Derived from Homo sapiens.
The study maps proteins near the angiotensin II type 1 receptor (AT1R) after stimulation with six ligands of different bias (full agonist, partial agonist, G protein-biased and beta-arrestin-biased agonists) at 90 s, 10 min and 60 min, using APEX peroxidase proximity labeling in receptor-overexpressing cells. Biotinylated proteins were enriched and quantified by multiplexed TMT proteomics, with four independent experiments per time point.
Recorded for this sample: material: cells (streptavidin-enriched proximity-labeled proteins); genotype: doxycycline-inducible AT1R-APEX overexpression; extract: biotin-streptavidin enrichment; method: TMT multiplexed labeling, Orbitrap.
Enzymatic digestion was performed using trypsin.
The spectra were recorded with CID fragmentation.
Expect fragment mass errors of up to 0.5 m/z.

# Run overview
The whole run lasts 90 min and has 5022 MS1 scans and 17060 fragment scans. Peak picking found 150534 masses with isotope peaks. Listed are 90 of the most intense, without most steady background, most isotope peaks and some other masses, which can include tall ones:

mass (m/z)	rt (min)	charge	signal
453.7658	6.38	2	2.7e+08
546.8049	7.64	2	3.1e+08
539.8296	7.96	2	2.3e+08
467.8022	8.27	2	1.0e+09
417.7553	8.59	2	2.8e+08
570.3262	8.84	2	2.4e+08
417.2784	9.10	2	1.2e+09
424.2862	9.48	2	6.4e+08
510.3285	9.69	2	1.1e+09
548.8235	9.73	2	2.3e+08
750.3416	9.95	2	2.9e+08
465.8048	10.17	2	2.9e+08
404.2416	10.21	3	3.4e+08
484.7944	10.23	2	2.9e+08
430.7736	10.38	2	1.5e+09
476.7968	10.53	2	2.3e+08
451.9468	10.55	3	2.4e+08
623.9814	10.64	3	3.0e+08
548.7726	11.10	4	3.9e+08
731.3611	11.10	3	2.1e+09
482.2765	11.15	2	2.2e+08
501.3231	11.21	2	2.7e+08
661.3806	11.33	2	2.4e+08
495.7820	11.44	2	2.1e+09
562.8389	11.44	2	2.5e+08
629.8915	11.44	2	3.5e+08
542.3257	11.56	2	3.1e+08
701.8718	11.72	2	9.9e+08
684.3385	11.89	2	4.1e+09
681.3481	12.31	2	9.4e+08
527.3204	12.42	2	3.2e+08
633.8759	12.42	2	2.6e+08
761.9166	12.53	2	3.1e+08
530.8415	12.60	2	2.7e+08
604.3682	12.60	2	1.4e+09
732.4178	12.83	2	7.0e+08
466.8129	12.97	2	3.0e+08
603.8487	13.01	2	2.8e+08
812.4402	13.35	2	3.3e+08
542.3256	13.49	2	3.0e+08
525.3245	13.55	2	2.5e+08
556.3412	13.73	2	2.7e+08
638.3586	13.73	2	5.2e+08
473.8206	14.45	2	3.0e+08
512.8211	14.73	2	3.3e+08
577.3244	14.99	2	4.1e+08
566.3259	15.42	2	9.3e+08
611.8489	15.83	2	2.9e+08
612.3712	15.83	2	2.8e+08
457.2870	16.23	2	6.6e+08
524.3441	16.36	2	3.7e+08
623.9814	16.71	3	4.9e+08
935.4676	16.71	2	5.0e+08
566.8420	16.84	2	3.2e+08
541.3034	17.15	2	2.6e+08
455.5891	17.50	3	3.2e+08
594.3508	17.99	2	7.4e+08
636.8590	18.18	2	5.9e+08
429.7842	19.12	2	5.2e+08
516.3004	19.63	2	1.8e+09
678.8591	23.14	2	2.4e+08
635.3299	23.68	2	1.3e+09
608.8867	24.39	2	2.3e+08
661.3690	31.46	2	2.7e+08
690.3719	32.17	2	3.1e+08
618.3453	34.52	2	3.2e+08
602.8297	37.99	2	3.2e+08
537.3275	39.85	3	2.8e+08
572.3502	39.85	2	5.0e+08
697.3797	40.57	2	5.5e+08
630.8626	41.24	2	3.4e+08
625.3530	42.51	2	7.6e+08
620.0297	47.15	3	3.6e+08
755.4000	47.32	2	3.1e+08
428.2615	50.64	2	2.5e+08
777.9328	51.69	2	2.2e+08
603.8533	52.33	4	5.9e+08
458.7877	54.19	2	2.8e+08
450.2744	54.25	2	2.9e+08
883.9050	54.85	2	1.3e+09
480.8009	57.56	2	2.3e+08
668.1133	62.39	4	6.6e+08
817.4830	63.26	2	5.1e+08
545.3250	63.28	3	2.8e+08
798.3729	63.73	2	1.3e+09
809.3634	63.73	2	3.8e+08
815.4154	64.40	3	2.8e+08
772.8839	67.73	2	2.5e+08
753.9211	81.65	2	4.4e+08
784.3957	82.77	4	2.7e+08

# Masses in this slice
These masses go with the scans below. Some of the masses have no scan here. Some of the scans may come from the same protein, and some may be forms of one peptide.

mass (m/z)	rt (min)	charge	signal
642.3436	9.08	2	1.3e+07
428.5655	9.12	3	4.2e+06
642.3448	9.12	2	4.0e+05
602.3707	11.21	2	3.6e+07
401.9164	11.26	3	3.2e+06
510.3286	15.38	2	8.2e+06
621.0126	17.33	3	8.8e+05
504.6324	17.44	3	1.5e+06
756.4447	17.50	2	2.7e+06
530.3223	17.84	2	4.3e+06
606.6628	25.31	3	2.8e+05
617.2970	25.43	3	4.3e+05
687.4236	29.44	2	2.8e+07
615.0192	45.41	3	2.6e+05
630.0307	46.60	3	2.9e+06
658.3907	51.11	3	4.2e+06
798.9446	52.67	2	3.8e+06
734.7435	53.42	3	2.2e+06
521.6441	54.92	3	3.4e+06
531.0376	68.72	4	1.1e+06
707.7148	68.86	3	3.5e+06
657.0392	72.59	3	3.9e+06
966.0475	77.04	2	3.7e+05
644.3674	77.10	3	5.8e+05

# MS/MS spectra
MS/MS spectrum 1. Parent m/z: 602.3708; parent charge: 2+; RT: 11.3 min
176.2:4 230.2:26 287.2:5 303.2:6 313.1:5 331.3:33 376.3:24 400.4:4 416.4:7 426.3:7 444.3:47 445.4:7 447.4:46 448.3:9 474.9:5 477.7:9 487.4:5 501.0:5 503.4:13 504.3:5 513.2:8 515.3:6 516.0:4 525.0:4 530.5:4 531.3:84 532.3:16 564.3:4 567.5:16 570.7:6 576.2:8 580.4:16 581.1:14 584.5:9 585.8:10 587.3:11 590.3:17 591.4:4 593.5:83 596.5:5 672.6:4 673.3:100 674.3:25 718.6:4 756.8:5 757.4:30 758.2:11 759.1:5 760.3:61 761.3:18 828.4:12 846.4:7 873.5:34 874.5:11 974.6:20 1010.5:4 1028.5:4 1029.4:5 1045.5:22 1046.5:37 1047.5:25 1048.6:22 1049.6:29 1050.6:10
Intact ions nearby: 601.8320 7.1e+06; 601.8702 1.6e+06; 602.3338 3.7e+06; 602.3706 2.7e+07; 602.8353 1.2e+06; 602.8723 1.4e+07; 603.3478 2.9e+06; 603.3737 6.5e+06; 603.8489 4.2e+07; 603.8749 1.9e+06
Fragment ions:
mz,ion
376.3,y1 +K[TMT6plex]
447.4,y2 +A
673.3,y4 +PE
760.3,y5 +S
873.5,y6 +L
331.3,b1 +[TMT6plex]-T
444.3,b2 +L
531.3,b3 +S
757.4,b5 +PE
828.4,b6 +A
426.3,b2-H2O
513.2,b3-H2O
303.2,a1
416.4,a2
503.4,a3
593.5,precursor-H2O 2+
445.4,b2 M+1
448.3,y2 M+1
532.3,b3 M+1
674.3,y4 M+1
758.2,b5 M+1
761.3,y5 M+1
874.5,y6 M+1
Best candidate: [TMT6plex]-TLSPEAK[TMT6plex] 98%

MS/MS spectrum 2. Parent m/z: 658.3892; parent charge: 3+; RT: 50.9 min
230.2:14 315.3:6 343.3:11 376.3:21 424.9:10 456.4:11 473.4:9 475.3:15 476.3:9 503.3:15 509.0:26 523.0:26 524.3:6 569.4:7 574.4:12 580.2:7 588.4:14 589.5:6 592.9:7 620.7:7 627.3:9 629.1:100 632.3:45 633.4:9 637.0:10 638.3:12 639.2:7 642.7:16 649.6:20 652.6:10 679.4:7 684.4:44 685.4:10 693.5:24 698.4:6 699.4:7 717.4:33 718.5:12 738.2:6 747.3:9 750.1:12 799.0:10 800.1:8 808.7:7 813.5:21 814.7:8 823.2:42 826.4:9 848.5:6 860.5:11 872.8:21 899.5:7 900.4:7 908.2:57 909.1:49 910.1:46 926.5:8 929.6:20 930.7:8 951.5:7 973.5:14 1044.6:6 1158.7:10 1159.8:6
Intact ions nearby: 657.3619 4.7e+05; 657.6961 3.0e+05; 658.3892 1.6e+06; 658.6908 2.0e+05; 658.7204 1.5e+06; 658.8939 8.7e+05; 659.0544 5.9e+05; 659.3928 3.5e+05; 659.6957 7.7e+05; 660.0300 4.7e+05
Fragment ions:
mz,ion
376.3,y1 +K[TMT6plex]
475.3,y2 +V
588.4,y3 +I
717.4,y4 +E
951.5,y6 +PD[Cation:Na]
574.4,y8 2+ +PV
638.3,y9 2+ +Q
738.2,y11 2+ +QA
823.2,y13 2+ +GL
627.3,b4
698.4,b5 +A
826.4,b6 +Q
629.1,b10 2+
693.5,b11 2+ +E
750.1,b12 2+ +I
699.4,y4-H2O
684.4,b11-H2O 2+
652.6,precursor-H2O 3+
589.5,y3 M+1
718.5,y4 M+1
Best candidate: [TMT6plex]-VGLQAQPVPDEIVK[TMT6plex], carrying a sodium ion in place of a proton (+21.982 Da) at an undetermined site 90%

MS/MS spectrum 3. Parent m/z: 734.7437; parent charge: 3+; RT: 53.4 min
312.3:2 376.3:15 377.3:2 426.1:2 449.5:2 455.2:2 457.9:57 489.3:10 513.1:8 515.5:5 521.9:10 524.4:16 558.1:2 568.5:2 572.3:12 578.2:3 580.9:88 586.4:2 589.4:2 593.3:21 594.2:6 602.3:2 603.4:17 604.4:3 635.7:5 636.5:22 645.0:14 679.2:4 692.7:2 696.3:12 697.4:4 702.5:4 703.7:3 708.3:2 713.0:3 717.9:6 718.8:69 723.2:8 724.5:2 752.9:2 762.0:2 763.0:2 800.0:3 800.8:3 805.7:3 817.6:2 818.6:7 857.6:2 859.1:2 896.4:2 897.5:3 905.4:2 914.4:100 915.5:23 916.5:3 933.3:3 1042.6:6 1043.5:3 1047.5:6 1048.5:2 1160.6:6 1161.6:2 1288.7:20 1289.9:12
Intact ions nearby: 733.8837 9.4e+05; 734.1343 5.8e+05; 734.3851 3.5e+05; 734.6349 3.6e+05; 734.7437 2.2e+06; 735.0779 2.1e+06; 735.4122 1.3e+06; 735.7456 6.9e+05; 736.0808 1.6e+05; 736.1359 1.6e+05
Fragment ions:
mz,ion
376.3,y1 +K[TMT6plex]
489.3,y2 +L
603.4,y3 +N
702.5,y4 +V
457.9,y6 2+ +PD
1042.6,y7 +Q
521.9,y7 2+
805.7,y12 2+
593.3,b3 +[TMT6plex]-LSY
933.3,b6 +PQD
1047.5,b7 +N
524.4,b7 2+
1160.6,b8 +L
580.9,b8 2+
1288.7,b9 +Q
645.0,b9 2+
857.6,b13 2+
896.4,y6-H2O
513.1,y7-H2O 2+
914.4,y6 or b14 2+
377.3,y1 M+1
594.2,b3 M+1
604.4,y3 M+1
1043.5,y7 M+1
1048.5,b7 M+1
1161.6,b8 M+1
1289.9,b9 M+1
Best candidate: [TMT6plex]-LSYPQDNLQPDVNLK[TMT6plex] 99%

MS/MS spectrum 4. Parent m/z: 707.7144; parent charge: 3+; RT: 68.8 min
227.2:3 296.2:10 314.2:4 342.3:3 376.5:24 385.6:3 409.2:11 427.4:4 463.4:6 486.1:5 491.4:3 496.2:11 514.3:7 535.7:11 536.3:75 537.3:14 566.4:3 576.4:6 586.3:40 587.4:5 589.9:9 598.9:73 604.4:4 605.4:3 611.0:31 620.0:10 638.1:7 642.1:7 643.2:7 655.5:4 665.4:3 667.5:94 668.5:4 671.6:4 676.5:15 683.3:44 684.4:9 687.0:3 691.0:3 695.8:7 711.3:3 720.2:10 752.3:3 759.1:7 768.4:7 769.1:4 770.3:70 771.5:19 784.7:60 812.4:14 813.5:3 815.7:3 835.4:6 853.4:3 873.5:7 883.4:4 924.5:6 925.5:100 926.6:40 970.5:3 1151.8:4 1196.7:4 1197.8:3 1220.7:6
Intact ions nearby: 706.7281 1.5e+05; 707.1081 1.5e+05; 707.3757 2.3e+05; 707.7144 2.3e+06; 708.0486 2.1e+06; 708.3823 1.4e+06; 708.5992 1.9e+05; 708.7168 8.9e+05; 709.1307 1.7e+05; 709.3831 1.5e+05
Fragment ions:
mz,ion
536.3,y2 +C[Carbamidomethyl]K[TMT6plex]
770.3,y4 +SF
883.4,y5 +I
970.5,y6 +S
1196.7,y8 +PE
598.9,y8 2+
768.4,y11 2+ +PEI
586.3,b3 +[TMT6plex]-NEI
812.4,b5 +PE
925.5,b6 +I
576.4,b8 2+ +PE
620.0,b9 2+ +S
676.5,b10 2+ +I
873.5,b13 2+ +SFC[Carbamidomethyl]
752.3,y4-H2O
589.9,y8-H2O 2+
611.0,b9-H2O 2+
667.5,b10-H2O 2+
784.7,b12-H2O 2+
683.3,y3 or b4
720.2,y10 2+ or b11 2+
537.3,y2 M+1
587.4,b3 M+1
771.5,y4 M+1
813.5,b5 M+1
926.6,b6 M+1
1197.8,y8 M+1
Best candidate: [TMT6plex]-NEIPEIPESISFC[Carbamidomethyl]K[TMT6plex] 99%

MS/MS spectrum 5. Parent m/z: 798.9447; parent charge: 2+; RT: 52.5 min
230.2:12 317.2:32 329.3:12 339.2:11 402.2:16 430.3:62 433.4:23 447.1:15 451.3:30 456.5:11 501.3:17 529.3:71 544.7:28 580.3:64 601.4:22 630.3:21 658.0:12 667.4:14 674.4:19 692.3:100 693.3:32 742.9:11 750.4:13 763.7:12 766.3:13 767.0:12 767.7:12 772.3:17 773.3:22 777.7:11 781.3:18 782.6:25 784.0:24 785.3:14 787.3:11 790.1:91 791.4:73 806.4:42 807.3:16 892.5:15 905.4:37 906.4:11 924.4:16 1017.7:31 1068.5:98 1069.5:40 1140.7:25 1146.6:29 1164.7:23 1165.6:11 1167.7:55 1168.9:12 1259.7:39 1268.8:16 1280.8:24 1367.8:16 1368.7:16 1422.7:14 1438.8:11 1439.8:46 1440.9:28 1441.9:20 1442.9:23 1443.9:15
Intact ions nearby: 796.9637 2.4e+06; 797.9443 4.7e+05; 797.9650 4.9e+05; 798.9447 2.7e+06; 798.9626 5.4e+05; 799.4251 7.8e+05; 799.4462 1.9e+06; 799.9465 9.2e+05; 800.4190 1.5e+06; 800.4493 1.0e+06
Fragment ions:
mz,ion
451.3,y3 +IYR
580.3,y4 +E
806.4,y6 +PE
905.4,y7 +V
1068.5,y8 +Y
1167.7,y9 +V
1280.8,y10 +L
317.2,b1 +[TMT6plex]-S
430.3,b2 +L
529.3,b3 +V
692.3,b4 +Y
791.4,b5 +V
1017.7,b7 +PE
1146.6,b8 +E
1259.7,b9 +I
1422.7,b10 +Y
674.4,b4-H2O
402.2,a2
501.3,a3
790.1,precursor-H2O 2+
693.3,b4 M+1
807.3,y6 M+1
906.4,y7 M+1
1069.5,y8 M+1
Best candidate: [TMT6plex]-SLVYVPEEIYR 99%

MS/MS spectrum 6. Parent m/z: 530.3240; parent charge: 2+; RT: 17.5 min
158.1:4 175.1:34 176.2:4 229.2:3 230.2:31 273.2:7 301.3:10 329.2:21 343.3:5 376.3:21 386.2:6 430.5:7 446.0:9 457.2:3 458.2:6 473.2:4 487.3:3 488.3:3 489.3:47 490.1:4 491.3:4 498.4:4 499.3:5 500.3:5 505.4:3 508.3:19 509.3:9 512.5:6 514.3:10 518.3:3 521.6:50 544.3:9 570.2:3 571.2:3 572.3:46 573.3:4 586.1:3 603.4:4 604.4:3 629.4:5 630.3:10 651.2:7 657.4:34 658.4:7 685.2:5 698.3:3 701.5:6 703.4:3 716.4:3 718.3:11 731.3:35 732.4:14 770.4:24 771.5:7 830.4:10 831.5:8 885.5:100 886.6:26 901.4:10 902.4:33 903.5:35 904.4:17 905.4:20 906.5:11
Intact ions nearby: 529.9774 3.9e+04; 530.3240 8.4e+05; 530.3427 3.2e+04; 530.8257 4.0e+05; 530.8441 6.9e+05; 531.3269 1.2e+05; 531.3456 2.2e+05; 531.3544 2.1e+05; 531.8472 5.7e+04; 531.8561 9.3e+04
Fragment ions:
mz,ion
175.1,y1 +R
630.3,y6
731.3,y7 +T
329.2,b1 +[TMT6plex]-V
487.3,b3 +TG
544.3,b4 +G
657.4,b5 +L
770.4,b6 +L
885.5,b7 +D
158.1,y1-NH3
273.2,y2-NH3
386.2,y3-NH3
499.3,y4-NH3
301.3,a1
629.4,a5
521.6,precursor-H2O 2+
658.4,b5 M+1
732.4,y7 M+1
771.5,b6 M+1
886.6,b7 M+1
Best candidate: [TMT6plex]-VTGGLLDR 98%

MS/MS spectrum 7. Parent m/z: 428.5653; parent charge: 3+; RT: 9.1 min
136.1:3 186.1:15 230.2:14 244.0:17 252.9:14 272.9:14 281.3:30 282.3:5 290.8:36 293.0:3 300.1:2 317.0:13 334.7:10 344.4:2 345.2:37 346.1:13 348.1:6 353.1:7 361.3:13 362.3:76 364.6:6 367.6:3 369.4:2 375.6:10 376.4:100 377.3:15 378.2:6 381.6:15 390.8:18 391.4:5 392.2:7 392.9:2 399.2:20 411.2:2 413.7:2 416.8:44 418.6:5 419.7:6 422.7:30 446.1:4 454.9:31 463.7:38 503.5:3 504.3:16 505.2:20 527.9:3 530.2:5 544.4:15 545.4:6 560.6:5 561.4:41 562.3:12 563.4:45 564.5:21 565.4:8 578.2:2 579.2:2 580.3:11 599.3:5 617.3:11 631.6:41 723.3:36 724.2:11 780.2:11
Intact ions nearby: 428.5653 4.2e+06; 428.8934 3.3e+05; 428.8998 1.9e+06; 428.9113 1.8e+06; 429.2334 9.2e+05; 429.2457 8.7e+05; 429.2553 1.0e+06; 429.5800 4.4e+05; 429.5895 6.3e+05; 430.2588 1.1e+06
Fragment ions:
mz,ion
376.4,y1 +K[TMT6plex]
504.3,y2 +Q
252.9,y2 2+
561.4,y3 +G
281.3,y3 2+
361.3,y4 2+ +C[Carbamidomethyl]
563.4,b3 +[TMT6plex]-GEF
723.3,b4 +C[Carbamidomethyl]
362.3,b4 2+
780.2,b5 +G
390.8,b5 2+
454.9,b6 2+ +Q
544.4,y3-NH3
381.6,b5-H2O 2+
422.7,precursor-H2O 3+
377.3,y1 M+1
545.4,y3-NH3 M+1
562.3,y3 M+1
564.5,b3 M+1
724.2,b4 M+1
Best candidate: [TMT6plex]-GEFC[Carbamidomethyl]GQK[TMT6plex] 95%

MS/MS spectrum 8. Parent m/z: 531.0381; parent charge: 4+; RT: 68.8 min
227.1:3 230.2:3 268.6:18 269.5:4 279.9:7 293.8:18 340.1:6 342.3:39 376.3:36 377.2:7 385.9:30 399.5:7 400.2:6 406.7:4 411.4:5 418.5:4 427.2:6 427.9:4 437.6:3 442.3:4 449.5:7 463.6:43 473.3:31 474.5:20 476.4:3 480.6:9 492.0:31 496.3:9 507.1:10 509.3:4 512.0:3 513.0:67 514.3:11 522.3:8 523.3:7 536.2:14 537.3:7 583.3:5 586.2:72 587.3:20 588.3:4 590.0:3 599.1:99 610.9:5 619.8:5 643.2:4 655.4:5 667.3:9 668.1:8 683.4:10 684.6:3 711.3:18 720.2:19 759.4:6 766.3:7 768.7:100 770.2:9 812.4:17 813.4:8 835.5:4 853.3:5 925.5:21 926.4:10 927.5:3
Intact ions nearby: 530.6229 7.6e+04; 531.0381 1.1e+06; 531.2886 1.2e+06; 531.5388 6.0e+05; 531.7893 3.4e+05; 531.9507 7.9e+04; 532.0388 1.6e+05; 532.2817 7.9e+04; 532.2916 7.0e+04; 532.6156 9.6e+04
The same neutral mass as scan 4, in a different charge state and at about the same time. Recurring here: scan 4's b3, b5, b6, b9 2+, y2, y8 2+ and y11 2+.
Fragment ions:
mz,ion
376.3,y1 +K[TMT6plex]
536.2,y2 +C[Carbamidomethyl]
268.6,y2 2+
385.9,y4 2+ +SF
599.1,y8 2+
768.7,y11 2+ +PEI
473.3,b2 +[TMT6plex]-NE
586.2,b3 +I
293.8,b3 2+
812.4,b5 +PE
925.5,b6 +I
619.8,b9 2+ +PES
667.3,b10-H2O 2+
342.3,y3 2+ or b4 2+
683.4,y3 or b4
720.2,y10 2+ or b11 2+
377.2,y1 M+1
587.3,b3 M+1
813.4,b5 M+1
926.4,b6 M+1
Best candidate: [TMT6plex]-NEIPEIPESISFC[Carbamidomethyl]K[TMT6plex] 99%

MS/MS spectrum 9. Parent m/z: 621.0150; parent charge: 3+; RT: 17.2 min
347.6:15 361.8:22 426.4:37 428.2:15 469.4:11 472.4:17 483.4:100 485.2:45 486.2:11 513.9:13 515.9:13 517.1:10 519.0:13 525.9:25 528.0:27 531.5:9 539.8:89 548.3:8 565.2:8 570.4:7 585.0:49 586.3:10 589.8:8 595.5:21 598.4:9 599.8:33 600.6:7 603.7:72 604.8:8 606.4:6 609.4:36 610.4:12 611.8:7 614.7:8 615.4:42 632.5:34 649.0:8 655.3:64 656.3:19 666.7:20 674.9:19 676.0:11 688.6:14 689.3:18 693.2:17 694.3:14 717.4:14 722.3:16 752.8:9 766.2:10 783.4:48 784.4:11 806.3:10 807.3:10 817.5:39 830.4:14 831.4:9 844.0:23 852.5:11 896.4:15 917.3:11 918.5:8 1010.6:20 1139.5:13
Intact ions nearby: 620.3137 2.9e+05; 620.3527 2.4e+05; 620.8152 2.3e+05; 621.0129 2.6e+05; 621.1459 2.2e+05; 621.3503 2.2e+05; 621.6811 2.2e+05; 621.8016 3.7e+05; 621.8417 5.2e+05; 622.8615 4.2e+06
Fragment ions:
mz,ion
428.2,y4
485.2,y5 +G
598.4,y6 +L
655.3,y7 +G
783.4,y8 +Q
896.4,y9 +L
1010.6,y10 +N
1139.5,y11 +E
570.4,y11 2+
752.8,y14 2+ +NLH
722.3,b4
361.8,b4 2+
483.4,b6 2+ +EN
539.8,b7 2+ +L
603.7,b8 2+ +Q
632.5,b9 2+ +G
689.3,b10 2+ +L
717.4,b11 2+ +G
844.0,b14 2+ +PGV
426.4,b5 2+ or y12 3+
615.4,precursor-H2O 3+
486.2,y5 M+1
656.3,y7 M+1
784.4,y8 M+1
Best candidate: [TMT6plex]-QNLHENLQGLGPGVR 99%

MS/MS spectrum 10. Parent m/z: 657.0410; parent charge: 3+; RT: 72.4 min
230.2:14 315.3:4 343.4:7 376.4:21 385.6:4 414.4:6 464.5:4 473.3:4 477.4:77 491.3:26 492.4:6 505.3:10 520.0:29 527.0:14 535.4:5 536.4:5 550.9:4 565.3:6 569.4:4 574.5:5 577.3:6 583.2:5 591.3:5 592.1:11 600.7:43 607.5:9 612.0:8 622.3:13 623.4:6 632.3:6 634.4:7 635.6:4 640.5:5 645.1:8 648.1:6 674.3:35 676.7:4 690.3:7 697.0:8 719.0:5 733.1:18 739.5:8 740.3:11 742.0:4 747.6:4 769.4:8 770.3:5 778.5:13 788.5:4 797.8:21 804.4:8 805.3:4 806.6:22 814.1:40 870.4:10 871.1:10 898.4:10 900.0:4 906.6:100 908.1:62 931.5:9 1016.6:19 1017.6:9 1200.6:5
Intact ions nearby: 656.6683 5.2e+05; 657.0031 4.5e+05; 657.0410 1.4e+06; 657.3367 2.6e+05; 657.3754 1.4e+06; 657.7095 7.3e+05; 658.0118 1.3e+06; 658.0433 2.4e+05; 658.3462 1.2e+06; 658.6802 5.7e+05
Fragment ions:
mz,ion
376.4,y1 +K[TMT6plex]
505.3,y2 +E
769.4,y4 +LE[Cation:Na]
477.4,y6 2+ +LA
583.2,y8 2+ +PD
640.5,y9 2+ +N
697.0,y10 2+ +I
778.5,y11 2+ +Y
814.1,y12 2+ +A
343.4,b1 +[TMT6plex]-L
414.4,b2 +A
577.3,b3 +Y
690.3,b4 +I
804.4,b5 +N
1016.6,b7 +PD
565.3,b8 2+ +L
1200.6,b9 +A
600.7,b9 2+
733.1,b11 2+ +LE[Cation:Na]
797.8,b12 2+ +E
788.5,b12-H2O 2+
315.3,a1
770.3,y4 M+1
805.3,b5 M+1
1017.6,b7 M+1
Best candidate: [TMT6plex]-LAYINPDLALEEK[TMT6plex] plus a sodium ion in place of a proton (+21.982 Da), site not determined 90%

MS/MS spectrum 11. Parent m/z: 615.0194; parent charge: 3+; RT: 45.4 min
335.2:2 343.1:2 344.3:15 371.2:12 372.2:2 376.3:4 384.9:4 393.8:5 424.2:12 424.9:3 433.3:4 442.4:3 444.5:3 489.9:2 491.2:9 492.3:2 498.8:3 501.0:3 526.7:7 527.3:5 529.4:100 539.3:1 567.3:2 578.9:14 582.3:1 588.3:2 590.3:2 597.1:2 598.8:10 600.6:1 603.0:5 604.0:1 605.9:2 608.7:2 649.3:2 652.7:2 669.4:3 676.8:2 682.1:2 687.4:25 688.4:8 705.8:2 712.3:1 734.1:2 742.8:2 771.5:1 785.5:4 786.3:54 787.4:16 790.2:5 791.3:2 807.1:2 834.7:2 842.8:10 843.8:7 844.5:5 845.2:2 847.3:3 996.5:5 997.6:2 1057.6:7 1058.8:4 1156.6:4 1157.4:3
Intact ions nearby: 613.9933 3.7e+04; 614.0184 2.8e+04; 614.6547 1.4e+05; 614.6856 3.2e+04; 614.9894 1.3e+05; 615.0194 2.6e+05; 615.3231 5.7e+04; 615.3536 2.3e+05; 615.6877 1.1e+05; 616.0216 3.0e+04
Fragment ions:
mz,ion
376.3,y1 +K[TMT6plex]
491.2,y2 +D
590.3,y3 +V
847.3,y5 +C[Carbamidomethyl]P
424.2,y5 2+
1057.6,y7 +PI
529.4,y7 2+
786.3,b5
442.4,b6 2+ +P
996.5,b7 +I
498.8,b7 2+
433.3,b6-H2O 2+
344.3,y4 2+ or b4 2+
578.9,y8 2+ or b8 2+
687.4,y4 or b4
492.3,y2 M+1
787.4,b5 M+1
997.6,b7 M+1
1058.8,y7 M+1
Best candidate: [TMT6plex]-ELNTVPIC[Carbamidomethyl]PVDK[TMT6plex] 99%

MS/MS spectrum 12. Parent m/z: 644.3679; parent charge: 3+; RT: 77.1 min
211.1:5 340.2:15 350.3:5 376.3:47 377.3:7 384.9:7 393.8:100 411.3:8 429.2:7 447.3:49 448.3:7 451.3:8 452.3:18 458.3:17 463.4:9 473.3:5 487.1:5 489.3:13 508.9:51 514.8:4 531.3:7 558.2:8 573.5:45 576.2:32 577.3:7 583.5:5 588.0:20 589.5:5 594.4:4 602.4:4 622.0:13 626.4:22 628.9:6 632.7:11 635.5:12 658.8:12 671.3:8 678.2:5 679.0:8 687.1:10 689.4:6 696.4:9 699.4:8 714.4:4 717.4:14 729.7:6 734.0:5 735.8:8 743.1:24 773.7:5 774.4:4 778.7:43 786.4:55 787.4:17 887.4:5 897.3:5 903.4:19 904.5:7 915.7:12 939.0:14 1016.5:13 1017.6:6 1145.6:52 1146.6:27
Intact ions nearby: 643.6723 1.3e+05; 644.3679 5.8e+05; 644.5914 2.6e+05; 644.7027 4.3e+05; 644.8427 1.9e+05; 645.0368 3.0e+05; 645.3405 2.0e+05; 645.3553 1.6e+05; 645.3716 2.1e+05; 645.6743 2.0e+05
Fragment ions:
mz,ion
376.3,y1 +K[TMT6plex]
447.3,y2 +A
576.2,y3 +E
689.4,y4 +L
786.4,y5 +P
393.8,y5 2+
458.3,y6 2+ +E
514.8,y7 2+ +L
717.4,b5
903.4,b6 +W
452.3,b6 2+
1016.5,b7 +L
508.9,b7 2+
1145.6,b8 +E
573.5,b8 2+
622.0,b9 2+ +P
743.1,b11 2+ +LE
778.7,b12 2+ +A
429.2,y2-H2O
671.3,y4-H2O
699.4,b5-H2O
734.0,b11-H2O 2+
377.3,y1 M+1
448.3,y2 M+1
577.3,y3 M+1
787.4,y5 M+1
904.5,b6 M+1
1017.6,b7 M+1
1146.6,b8 M+1
Best candidate: [TMT6plex]-TGVTEWLEPLEAK[TMT6plex] 99%

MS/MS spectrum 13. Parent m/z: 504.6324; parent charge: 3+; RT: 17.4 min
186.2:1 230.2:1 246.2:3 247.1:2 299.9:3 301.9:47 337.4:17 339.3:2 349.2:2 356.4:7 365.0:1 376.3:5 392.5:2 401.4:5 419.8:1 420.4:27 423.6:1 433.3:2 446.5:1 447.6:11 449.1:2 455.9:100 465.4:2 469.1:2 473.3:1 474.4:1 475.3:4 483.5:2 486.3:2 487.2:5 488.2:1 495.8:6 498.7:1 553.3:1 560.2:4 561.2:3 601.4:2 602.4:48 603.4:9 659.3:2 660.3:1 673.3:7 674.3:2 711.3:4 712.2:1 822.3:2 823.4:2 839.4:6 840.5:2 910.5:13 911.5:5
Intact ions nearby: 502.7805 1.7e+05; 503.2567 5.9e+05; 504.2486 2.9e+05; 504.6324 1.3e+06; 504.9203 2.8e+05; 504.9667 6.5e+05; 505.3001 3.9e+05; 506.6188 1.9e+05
Fragment ions:
mz,ion
376.3,y1 +K[TMT6plex]
602.4,y3 +PE
301.9,y3 2+
673.3,y4 +A
337.4,y4 2+
401.4,y5 2+ +Q
711.3,b5
356.4,b5 2+
839.4,b6 +Q
420.4,b6 2+
910.5,b7 +A
455.9,b7 2+
487.2,y2-H2O
488.2,y2-H2O M+1
603.4,y3 M+1
674.3,y4 M+1
712.2,b5 M+1
840.5,b6 M+1
911.5,b7 M+1
Best candidate: [TMT6plex]-SPSPLQAPEK[TMT6plex] 90%

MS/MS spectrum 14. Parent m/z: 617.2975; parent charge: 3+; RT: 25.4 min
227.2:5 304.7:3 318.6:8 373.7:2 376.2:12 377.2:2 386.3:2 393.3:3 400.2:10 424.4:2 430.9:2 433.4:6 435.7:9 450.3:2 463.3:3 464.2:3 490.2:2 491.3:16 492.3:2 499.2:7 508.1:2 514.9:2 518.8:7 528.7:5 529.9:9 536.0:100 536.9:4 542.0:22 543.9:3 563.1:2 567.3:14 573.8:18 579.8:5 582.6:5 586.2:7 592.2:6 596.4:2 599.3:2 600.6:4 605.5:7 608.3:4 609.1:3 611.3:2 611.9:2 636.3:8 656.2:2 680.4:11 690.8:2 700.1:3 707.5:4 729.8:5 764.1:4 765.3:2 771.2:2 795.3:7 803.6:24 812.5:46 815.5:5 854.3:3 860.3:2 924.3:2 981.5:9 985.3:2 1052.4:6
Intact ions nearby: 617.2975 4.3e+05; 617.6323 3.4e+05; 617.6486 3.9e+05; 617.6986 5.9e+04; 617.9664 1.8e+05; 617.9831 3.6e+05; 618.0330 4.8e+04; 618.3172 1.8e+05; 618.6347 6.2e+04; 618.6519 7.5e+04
Fragment ions:
mz,ion
376.2,y1 +K[TMT6plex]
491.3,y2 +D
707.5,y4 +DT
700.1,y11 2+
812.5,y13 2+ +PQ
227.2,b2 +[Acetyl]-AL
854.3,b8
543.9,b10 2+ +MT
680.4,b13 2+ +GDT
803.6,y13-H2O 2+
377.2,y1 M+1
492.3,y2 M+1
Best candidate: [Acetyl]-ALPQSEDAMTGDTDK[TMT6plex] 90%

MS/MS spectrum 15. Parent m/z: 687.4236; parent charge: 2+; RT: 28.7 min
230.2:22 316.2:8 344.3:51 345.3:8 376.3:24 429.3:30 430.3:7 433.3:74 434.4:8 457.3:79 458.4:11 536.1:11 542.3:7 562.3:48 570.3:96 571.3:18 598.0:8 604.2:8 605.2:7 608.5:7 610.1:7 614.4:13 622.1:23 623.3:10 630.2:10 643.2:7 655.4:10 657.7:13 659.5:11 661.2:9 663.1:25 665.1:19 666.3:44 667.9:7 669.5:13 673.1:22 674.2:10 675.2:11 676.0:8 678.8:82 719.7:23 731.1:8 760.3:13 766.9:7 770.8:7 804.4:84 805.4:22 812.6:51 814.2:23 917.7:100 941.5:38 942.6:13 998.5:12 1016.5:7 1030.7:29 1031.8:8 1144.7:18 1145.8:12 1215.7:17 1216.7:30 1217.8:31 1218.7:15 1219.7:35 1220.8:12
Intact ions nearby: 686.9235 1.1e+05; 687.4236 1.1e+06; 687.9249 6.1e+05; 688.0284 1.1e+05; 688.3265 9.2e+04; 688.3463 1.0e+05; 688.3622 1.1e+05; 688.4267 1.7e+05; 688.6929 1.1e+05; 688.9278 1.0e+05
Fragment ions:
mz,ion
376.3,y1 +K[TMT6plex]
433.3,y2 +G
562.3,y3 +E
804.4,y5 +LE
917.7,y6 +I
1030.7,y7 +I
344.3,b1 +[TMT6plex]-N
457.3,b2 +I
570.3,b3 +I
812.6,b5 +LE
941.5,b6 +E
998.5,b7 +G
316.2,a1
429.3,a2
542.3,a3
678.8,precursor-H2O 2+
434.4,y2 M+1
458.4,b2 M+1
571.3,b3 M+1
805.4,y5 M+1
942.6,b6 M+1
1031.8,y7 M+1
Best candidate: [TMT6plex]-NIILEEGK[TMT6plex] 75%

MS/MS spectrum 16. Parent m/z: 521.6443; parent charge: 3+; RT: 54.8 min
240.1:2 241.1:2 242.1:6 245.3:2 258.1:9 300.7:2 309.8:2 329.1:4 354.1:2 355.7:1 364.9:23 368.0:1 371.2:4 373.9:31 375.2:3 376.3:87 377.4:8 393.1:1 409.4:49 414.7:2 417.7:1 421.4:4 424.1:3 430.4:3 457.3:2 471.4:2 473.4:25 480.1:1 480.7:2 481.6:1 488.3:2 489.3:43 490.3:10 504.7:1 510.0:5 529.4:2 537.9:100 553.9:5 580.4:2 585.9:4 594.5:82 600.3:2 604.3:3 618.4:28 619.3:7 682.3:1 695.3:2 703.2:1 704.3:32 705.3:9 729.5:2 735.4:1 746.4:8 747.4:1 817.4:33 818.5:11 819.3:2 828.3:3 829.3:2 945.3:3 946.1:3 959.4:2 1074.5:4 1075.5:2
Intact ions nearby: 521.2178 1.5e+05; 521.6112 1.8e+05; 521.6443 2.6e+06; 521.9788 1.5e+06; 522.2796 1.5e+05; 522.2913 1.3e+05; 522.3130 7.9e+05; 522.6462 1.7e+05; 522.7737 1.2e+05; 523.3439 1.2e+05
Fragment ions:
mz,ion
376.3,y1 +K[TMT6plex]
489.3,y2 +L
618.4,y3 +E
746.4,y4 +Q
373.9,y4 2+
430.4,y5 2+ +I
704.3,b4
817.4,b5 +I
409.4,b5 2+
473.4,b6 2+ +Q
1074.5,b7 +E
537.9,b7 2+
594.5,b8 2+ +L
600.3,y3-H2O
364.9,y4-H2O 2+
421.4,y5-H2O 2+
377.4,y1 M+1
619.3,y3 M+1
705.3,b4 M+1
747.4,y4 M+1
818.5,b5 M+1
1075.5,b7 M+1
Best candidate: [TMT6plex]-YPDVIQELK[TMT6plex] 99%

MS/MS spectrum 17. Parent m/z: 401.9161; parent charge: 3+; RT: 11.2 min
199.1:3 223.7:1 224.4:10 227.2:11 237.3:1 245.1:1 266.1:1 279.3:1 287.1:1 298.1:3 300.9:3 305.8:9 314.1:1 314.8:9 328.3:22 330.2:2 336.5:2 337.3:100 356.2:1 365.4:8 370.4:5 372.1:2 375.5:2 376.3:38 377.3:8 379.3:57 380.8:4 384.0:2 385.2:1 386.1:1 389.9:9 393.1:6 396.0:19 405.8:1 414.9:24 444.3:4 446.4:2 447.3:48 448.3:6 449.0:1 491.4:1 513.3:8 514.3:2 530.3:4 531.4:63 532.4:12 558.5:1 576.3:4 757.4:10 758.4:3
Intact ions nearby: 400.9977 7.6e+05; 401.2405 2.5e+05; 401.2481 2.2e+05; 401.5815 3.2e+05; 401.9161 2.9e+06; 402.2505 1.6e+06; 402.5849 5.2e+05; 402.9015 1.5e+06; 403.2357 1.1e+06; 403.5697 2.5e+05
Same neutral mass as scan 1, at another charge and at about the same time. Recurring here: that scan's b2, b3, b5, y1 and y2.
Fragment ions:
mz,ion
376.3,y1 +K[TMT6plex]
447.3,y2 +A
224.4,y2 2+
576.3,y3 +E
337.3,y4 2+ +P
380.8,y5 2+ +S
444.3,b2 +[TMT6plex]-TL
531.4,b3 +S
314.8,b4 2+ +P
757.4,b5 +E
379.3,b5 2+
414.9,b6 2+ +A
328.3,y4-H2O 2+
513.3,b3-H2O
305.8,b4-H2O 2+
396.0,precursor-H2O 3+
377.3,y1 M+1
448.3,y2 M+1
514.3,b3-H2O M+1
532.4,b3 M+1
758.4,b5 M+1
Best candidate: [TMT6plex]-TLSPEAK[TMT6plex] 99%

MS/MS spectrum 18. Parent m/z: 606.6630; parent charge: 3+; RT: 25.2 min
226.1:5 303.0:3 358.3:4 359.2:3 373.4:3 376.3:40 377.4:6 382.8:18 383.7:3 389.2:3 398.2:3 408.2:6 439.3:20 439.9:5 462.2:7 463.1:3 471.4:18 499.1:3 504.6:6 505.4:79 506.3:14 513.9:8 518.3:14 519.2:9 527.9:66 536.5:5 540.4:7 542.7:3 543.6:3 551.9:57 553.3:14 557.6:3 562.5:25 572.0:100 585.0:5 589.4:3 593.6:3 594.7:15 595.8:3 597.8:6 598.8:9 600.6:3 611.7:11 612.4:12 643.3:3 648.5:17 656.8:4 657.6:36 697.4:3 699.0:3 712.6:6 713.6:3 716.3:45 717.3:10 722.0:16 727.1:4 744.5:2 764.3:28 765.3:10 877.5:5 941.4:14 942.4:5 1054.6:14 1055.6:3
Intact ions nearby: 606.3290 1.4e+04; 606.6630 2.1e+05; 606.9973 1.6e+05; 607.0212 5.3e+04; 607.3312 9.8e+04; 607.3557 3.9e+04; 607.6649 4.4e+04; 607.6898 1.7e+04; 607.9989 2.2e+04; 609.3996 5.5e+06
Fragment ions:
mz,ion
376.3,y1 +K[TMT6plex]
505.4,y2 +E
764.3,y4 +C[Carbamidomethyl]V
382.8,y4 2+
877.5,y5 +I
439.3,y5 2+
551.9,y7 2+ +PQ
518.3,b2 +[TMT6plex]-QC[Carbamidomethyl]
716.3,b4 +PT
941.4,b6 +PQ
471.4,b6 2+
1054.6,b7 +I
527.9,b7 2+
657.6,b9 2+ +C[Carbamidomethyl]V
398.2,b5-H2O 2+
462.2,b6-H2O 2+
598.8,b8-H2O 2+
648.5,b9-H2O 2+
722.0,b10 2+ or y10-H2O 2+
377.4,y1 M+1
506.3,y2 M+1
717.3,b4 M+1
765.3,y4 M+1
942.4,b6 M+1
1055.6,b7 M+1
Best candidate: [TMT6plex]-QC[Carbamidomethyl]PTPQIC[Carbamidomethyl]VEK[TMT6plex] 90%

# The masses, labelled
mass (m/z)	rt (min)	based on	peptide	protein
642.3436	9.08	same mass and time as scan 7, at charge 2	[TMT6plex]-GEFC[Carbamidomethyl]GQK[TMT6plex]	SLC44A2
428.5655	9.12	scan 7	[TMT6plex]-GEFC[Carbamidomethyl]GQK[TMT6plex]	SLC44A2
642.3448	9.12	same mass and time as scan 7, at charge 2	[TMT6plex]-GEFC[Carbamidomethyl]GQK[TMT6plex]	SLC44A2
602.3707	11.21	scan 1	[TMT6plex]-TLSPEAK[TMT6plex]	AKT2
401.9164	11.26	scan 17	[TMT6plex]-TLSPEAK[TMT6plex]	AKT2
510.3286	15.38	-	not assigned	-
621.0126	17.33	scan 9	[TMT6plex]-QNLHENLQGLGPGVR	PALD1
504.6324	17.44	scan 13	[TMT6plex]-SPSPLQAPEK[TMT6plex]	EFR3B
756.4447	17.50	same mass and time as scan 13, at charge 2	[TMT6plex]-SPSPLQAPEK[TMT6plex]	EFR3B
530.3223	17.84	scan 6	[TMT6plex]-VTGGLLDR	ANK3
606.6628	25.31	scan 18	[TMT6plex]-QC[Carbamidomethyl]PTPQIC[Carbamidomethyl]VEK[TMT6plex]	SLC44A2
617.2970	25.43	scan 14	[Acetyl]-ALPQSEDAMTGDTDK[TMT6plex]	a variant or close relative of ANK3
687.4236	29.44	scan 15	[TMT6plex]-NIILEEGK[TMT6plex] (uncertain)	CFL1, if the peptide is right
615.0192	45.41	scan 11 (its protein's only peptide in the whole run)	[TMT6plex]-ELNTVPIC[Carbamidomethyl]PVDK[TMT6plex]	TRAF5 (rests on one peptide)
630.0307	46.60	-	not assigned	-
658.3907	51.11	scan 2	[TMT6plex]-VGLQAQPVPDEIVK[TMT6plex] with a sodium ion in place of a proton (+21.982 Da) (unlocalised)	ANK3
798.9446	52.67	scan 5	[TMT6plex]-SLVYVPEEIYR	LRRC1
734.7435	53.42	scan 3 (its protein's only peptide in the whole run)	[TMT6plex]-LSYPQDNLQPDVNLK[TMT6plex]	GEN1 (rests on one peptide)
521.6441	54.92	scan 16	[TMT6plex]-YPDVIQELK[TMT6plex]	CNNM4
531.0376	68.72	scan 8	[TMT6plex]-NEIPEIPESISFC[Carbamidomethyl]K[TMT6plex]	LRRC1
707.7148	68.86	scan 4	[TMT6plex]-NEIPEIPESISFC[Carbamidomethyl]K[TMT6plex]	LRRC1
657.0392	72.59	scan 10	[TMT6plex]-LAYINPDLALEEK[TMT6plex] with a sodium ion in place of a proton (+21.982 Da); the site is not settled	STIP1
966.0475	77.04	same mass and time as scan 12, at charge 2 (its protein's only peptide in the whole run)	[TMT6plex]-TGVTEWLEPLEAK[TMT6plex]	ZWILCH (rests on one peptide)
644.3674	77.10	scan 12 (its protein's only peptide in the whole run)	[TMT6plex]-TGVTEWLEPLEAK[TMT6plex]	ZWILCH (rests on one peptide)

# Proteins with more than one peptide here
- Scans 2, 6 and 14: 3 peptides of Ankyrin-3 (ANK3, Q12955) or of its close relatives.
- Scans 4, 5 and 8: 2 peptides of Leucine-rich repeat-containing protein 1 (LRRC1, Q9BTT6). These scans cover residues 23-33 and 92-105 of its 524 residues.
- Scans 7 and 18: 2 peptides of Choline transporter-like protein 2 (SLC44A2, Q8IWA5). These scans cover residues 71-77 and 105-115 of its 706 residues.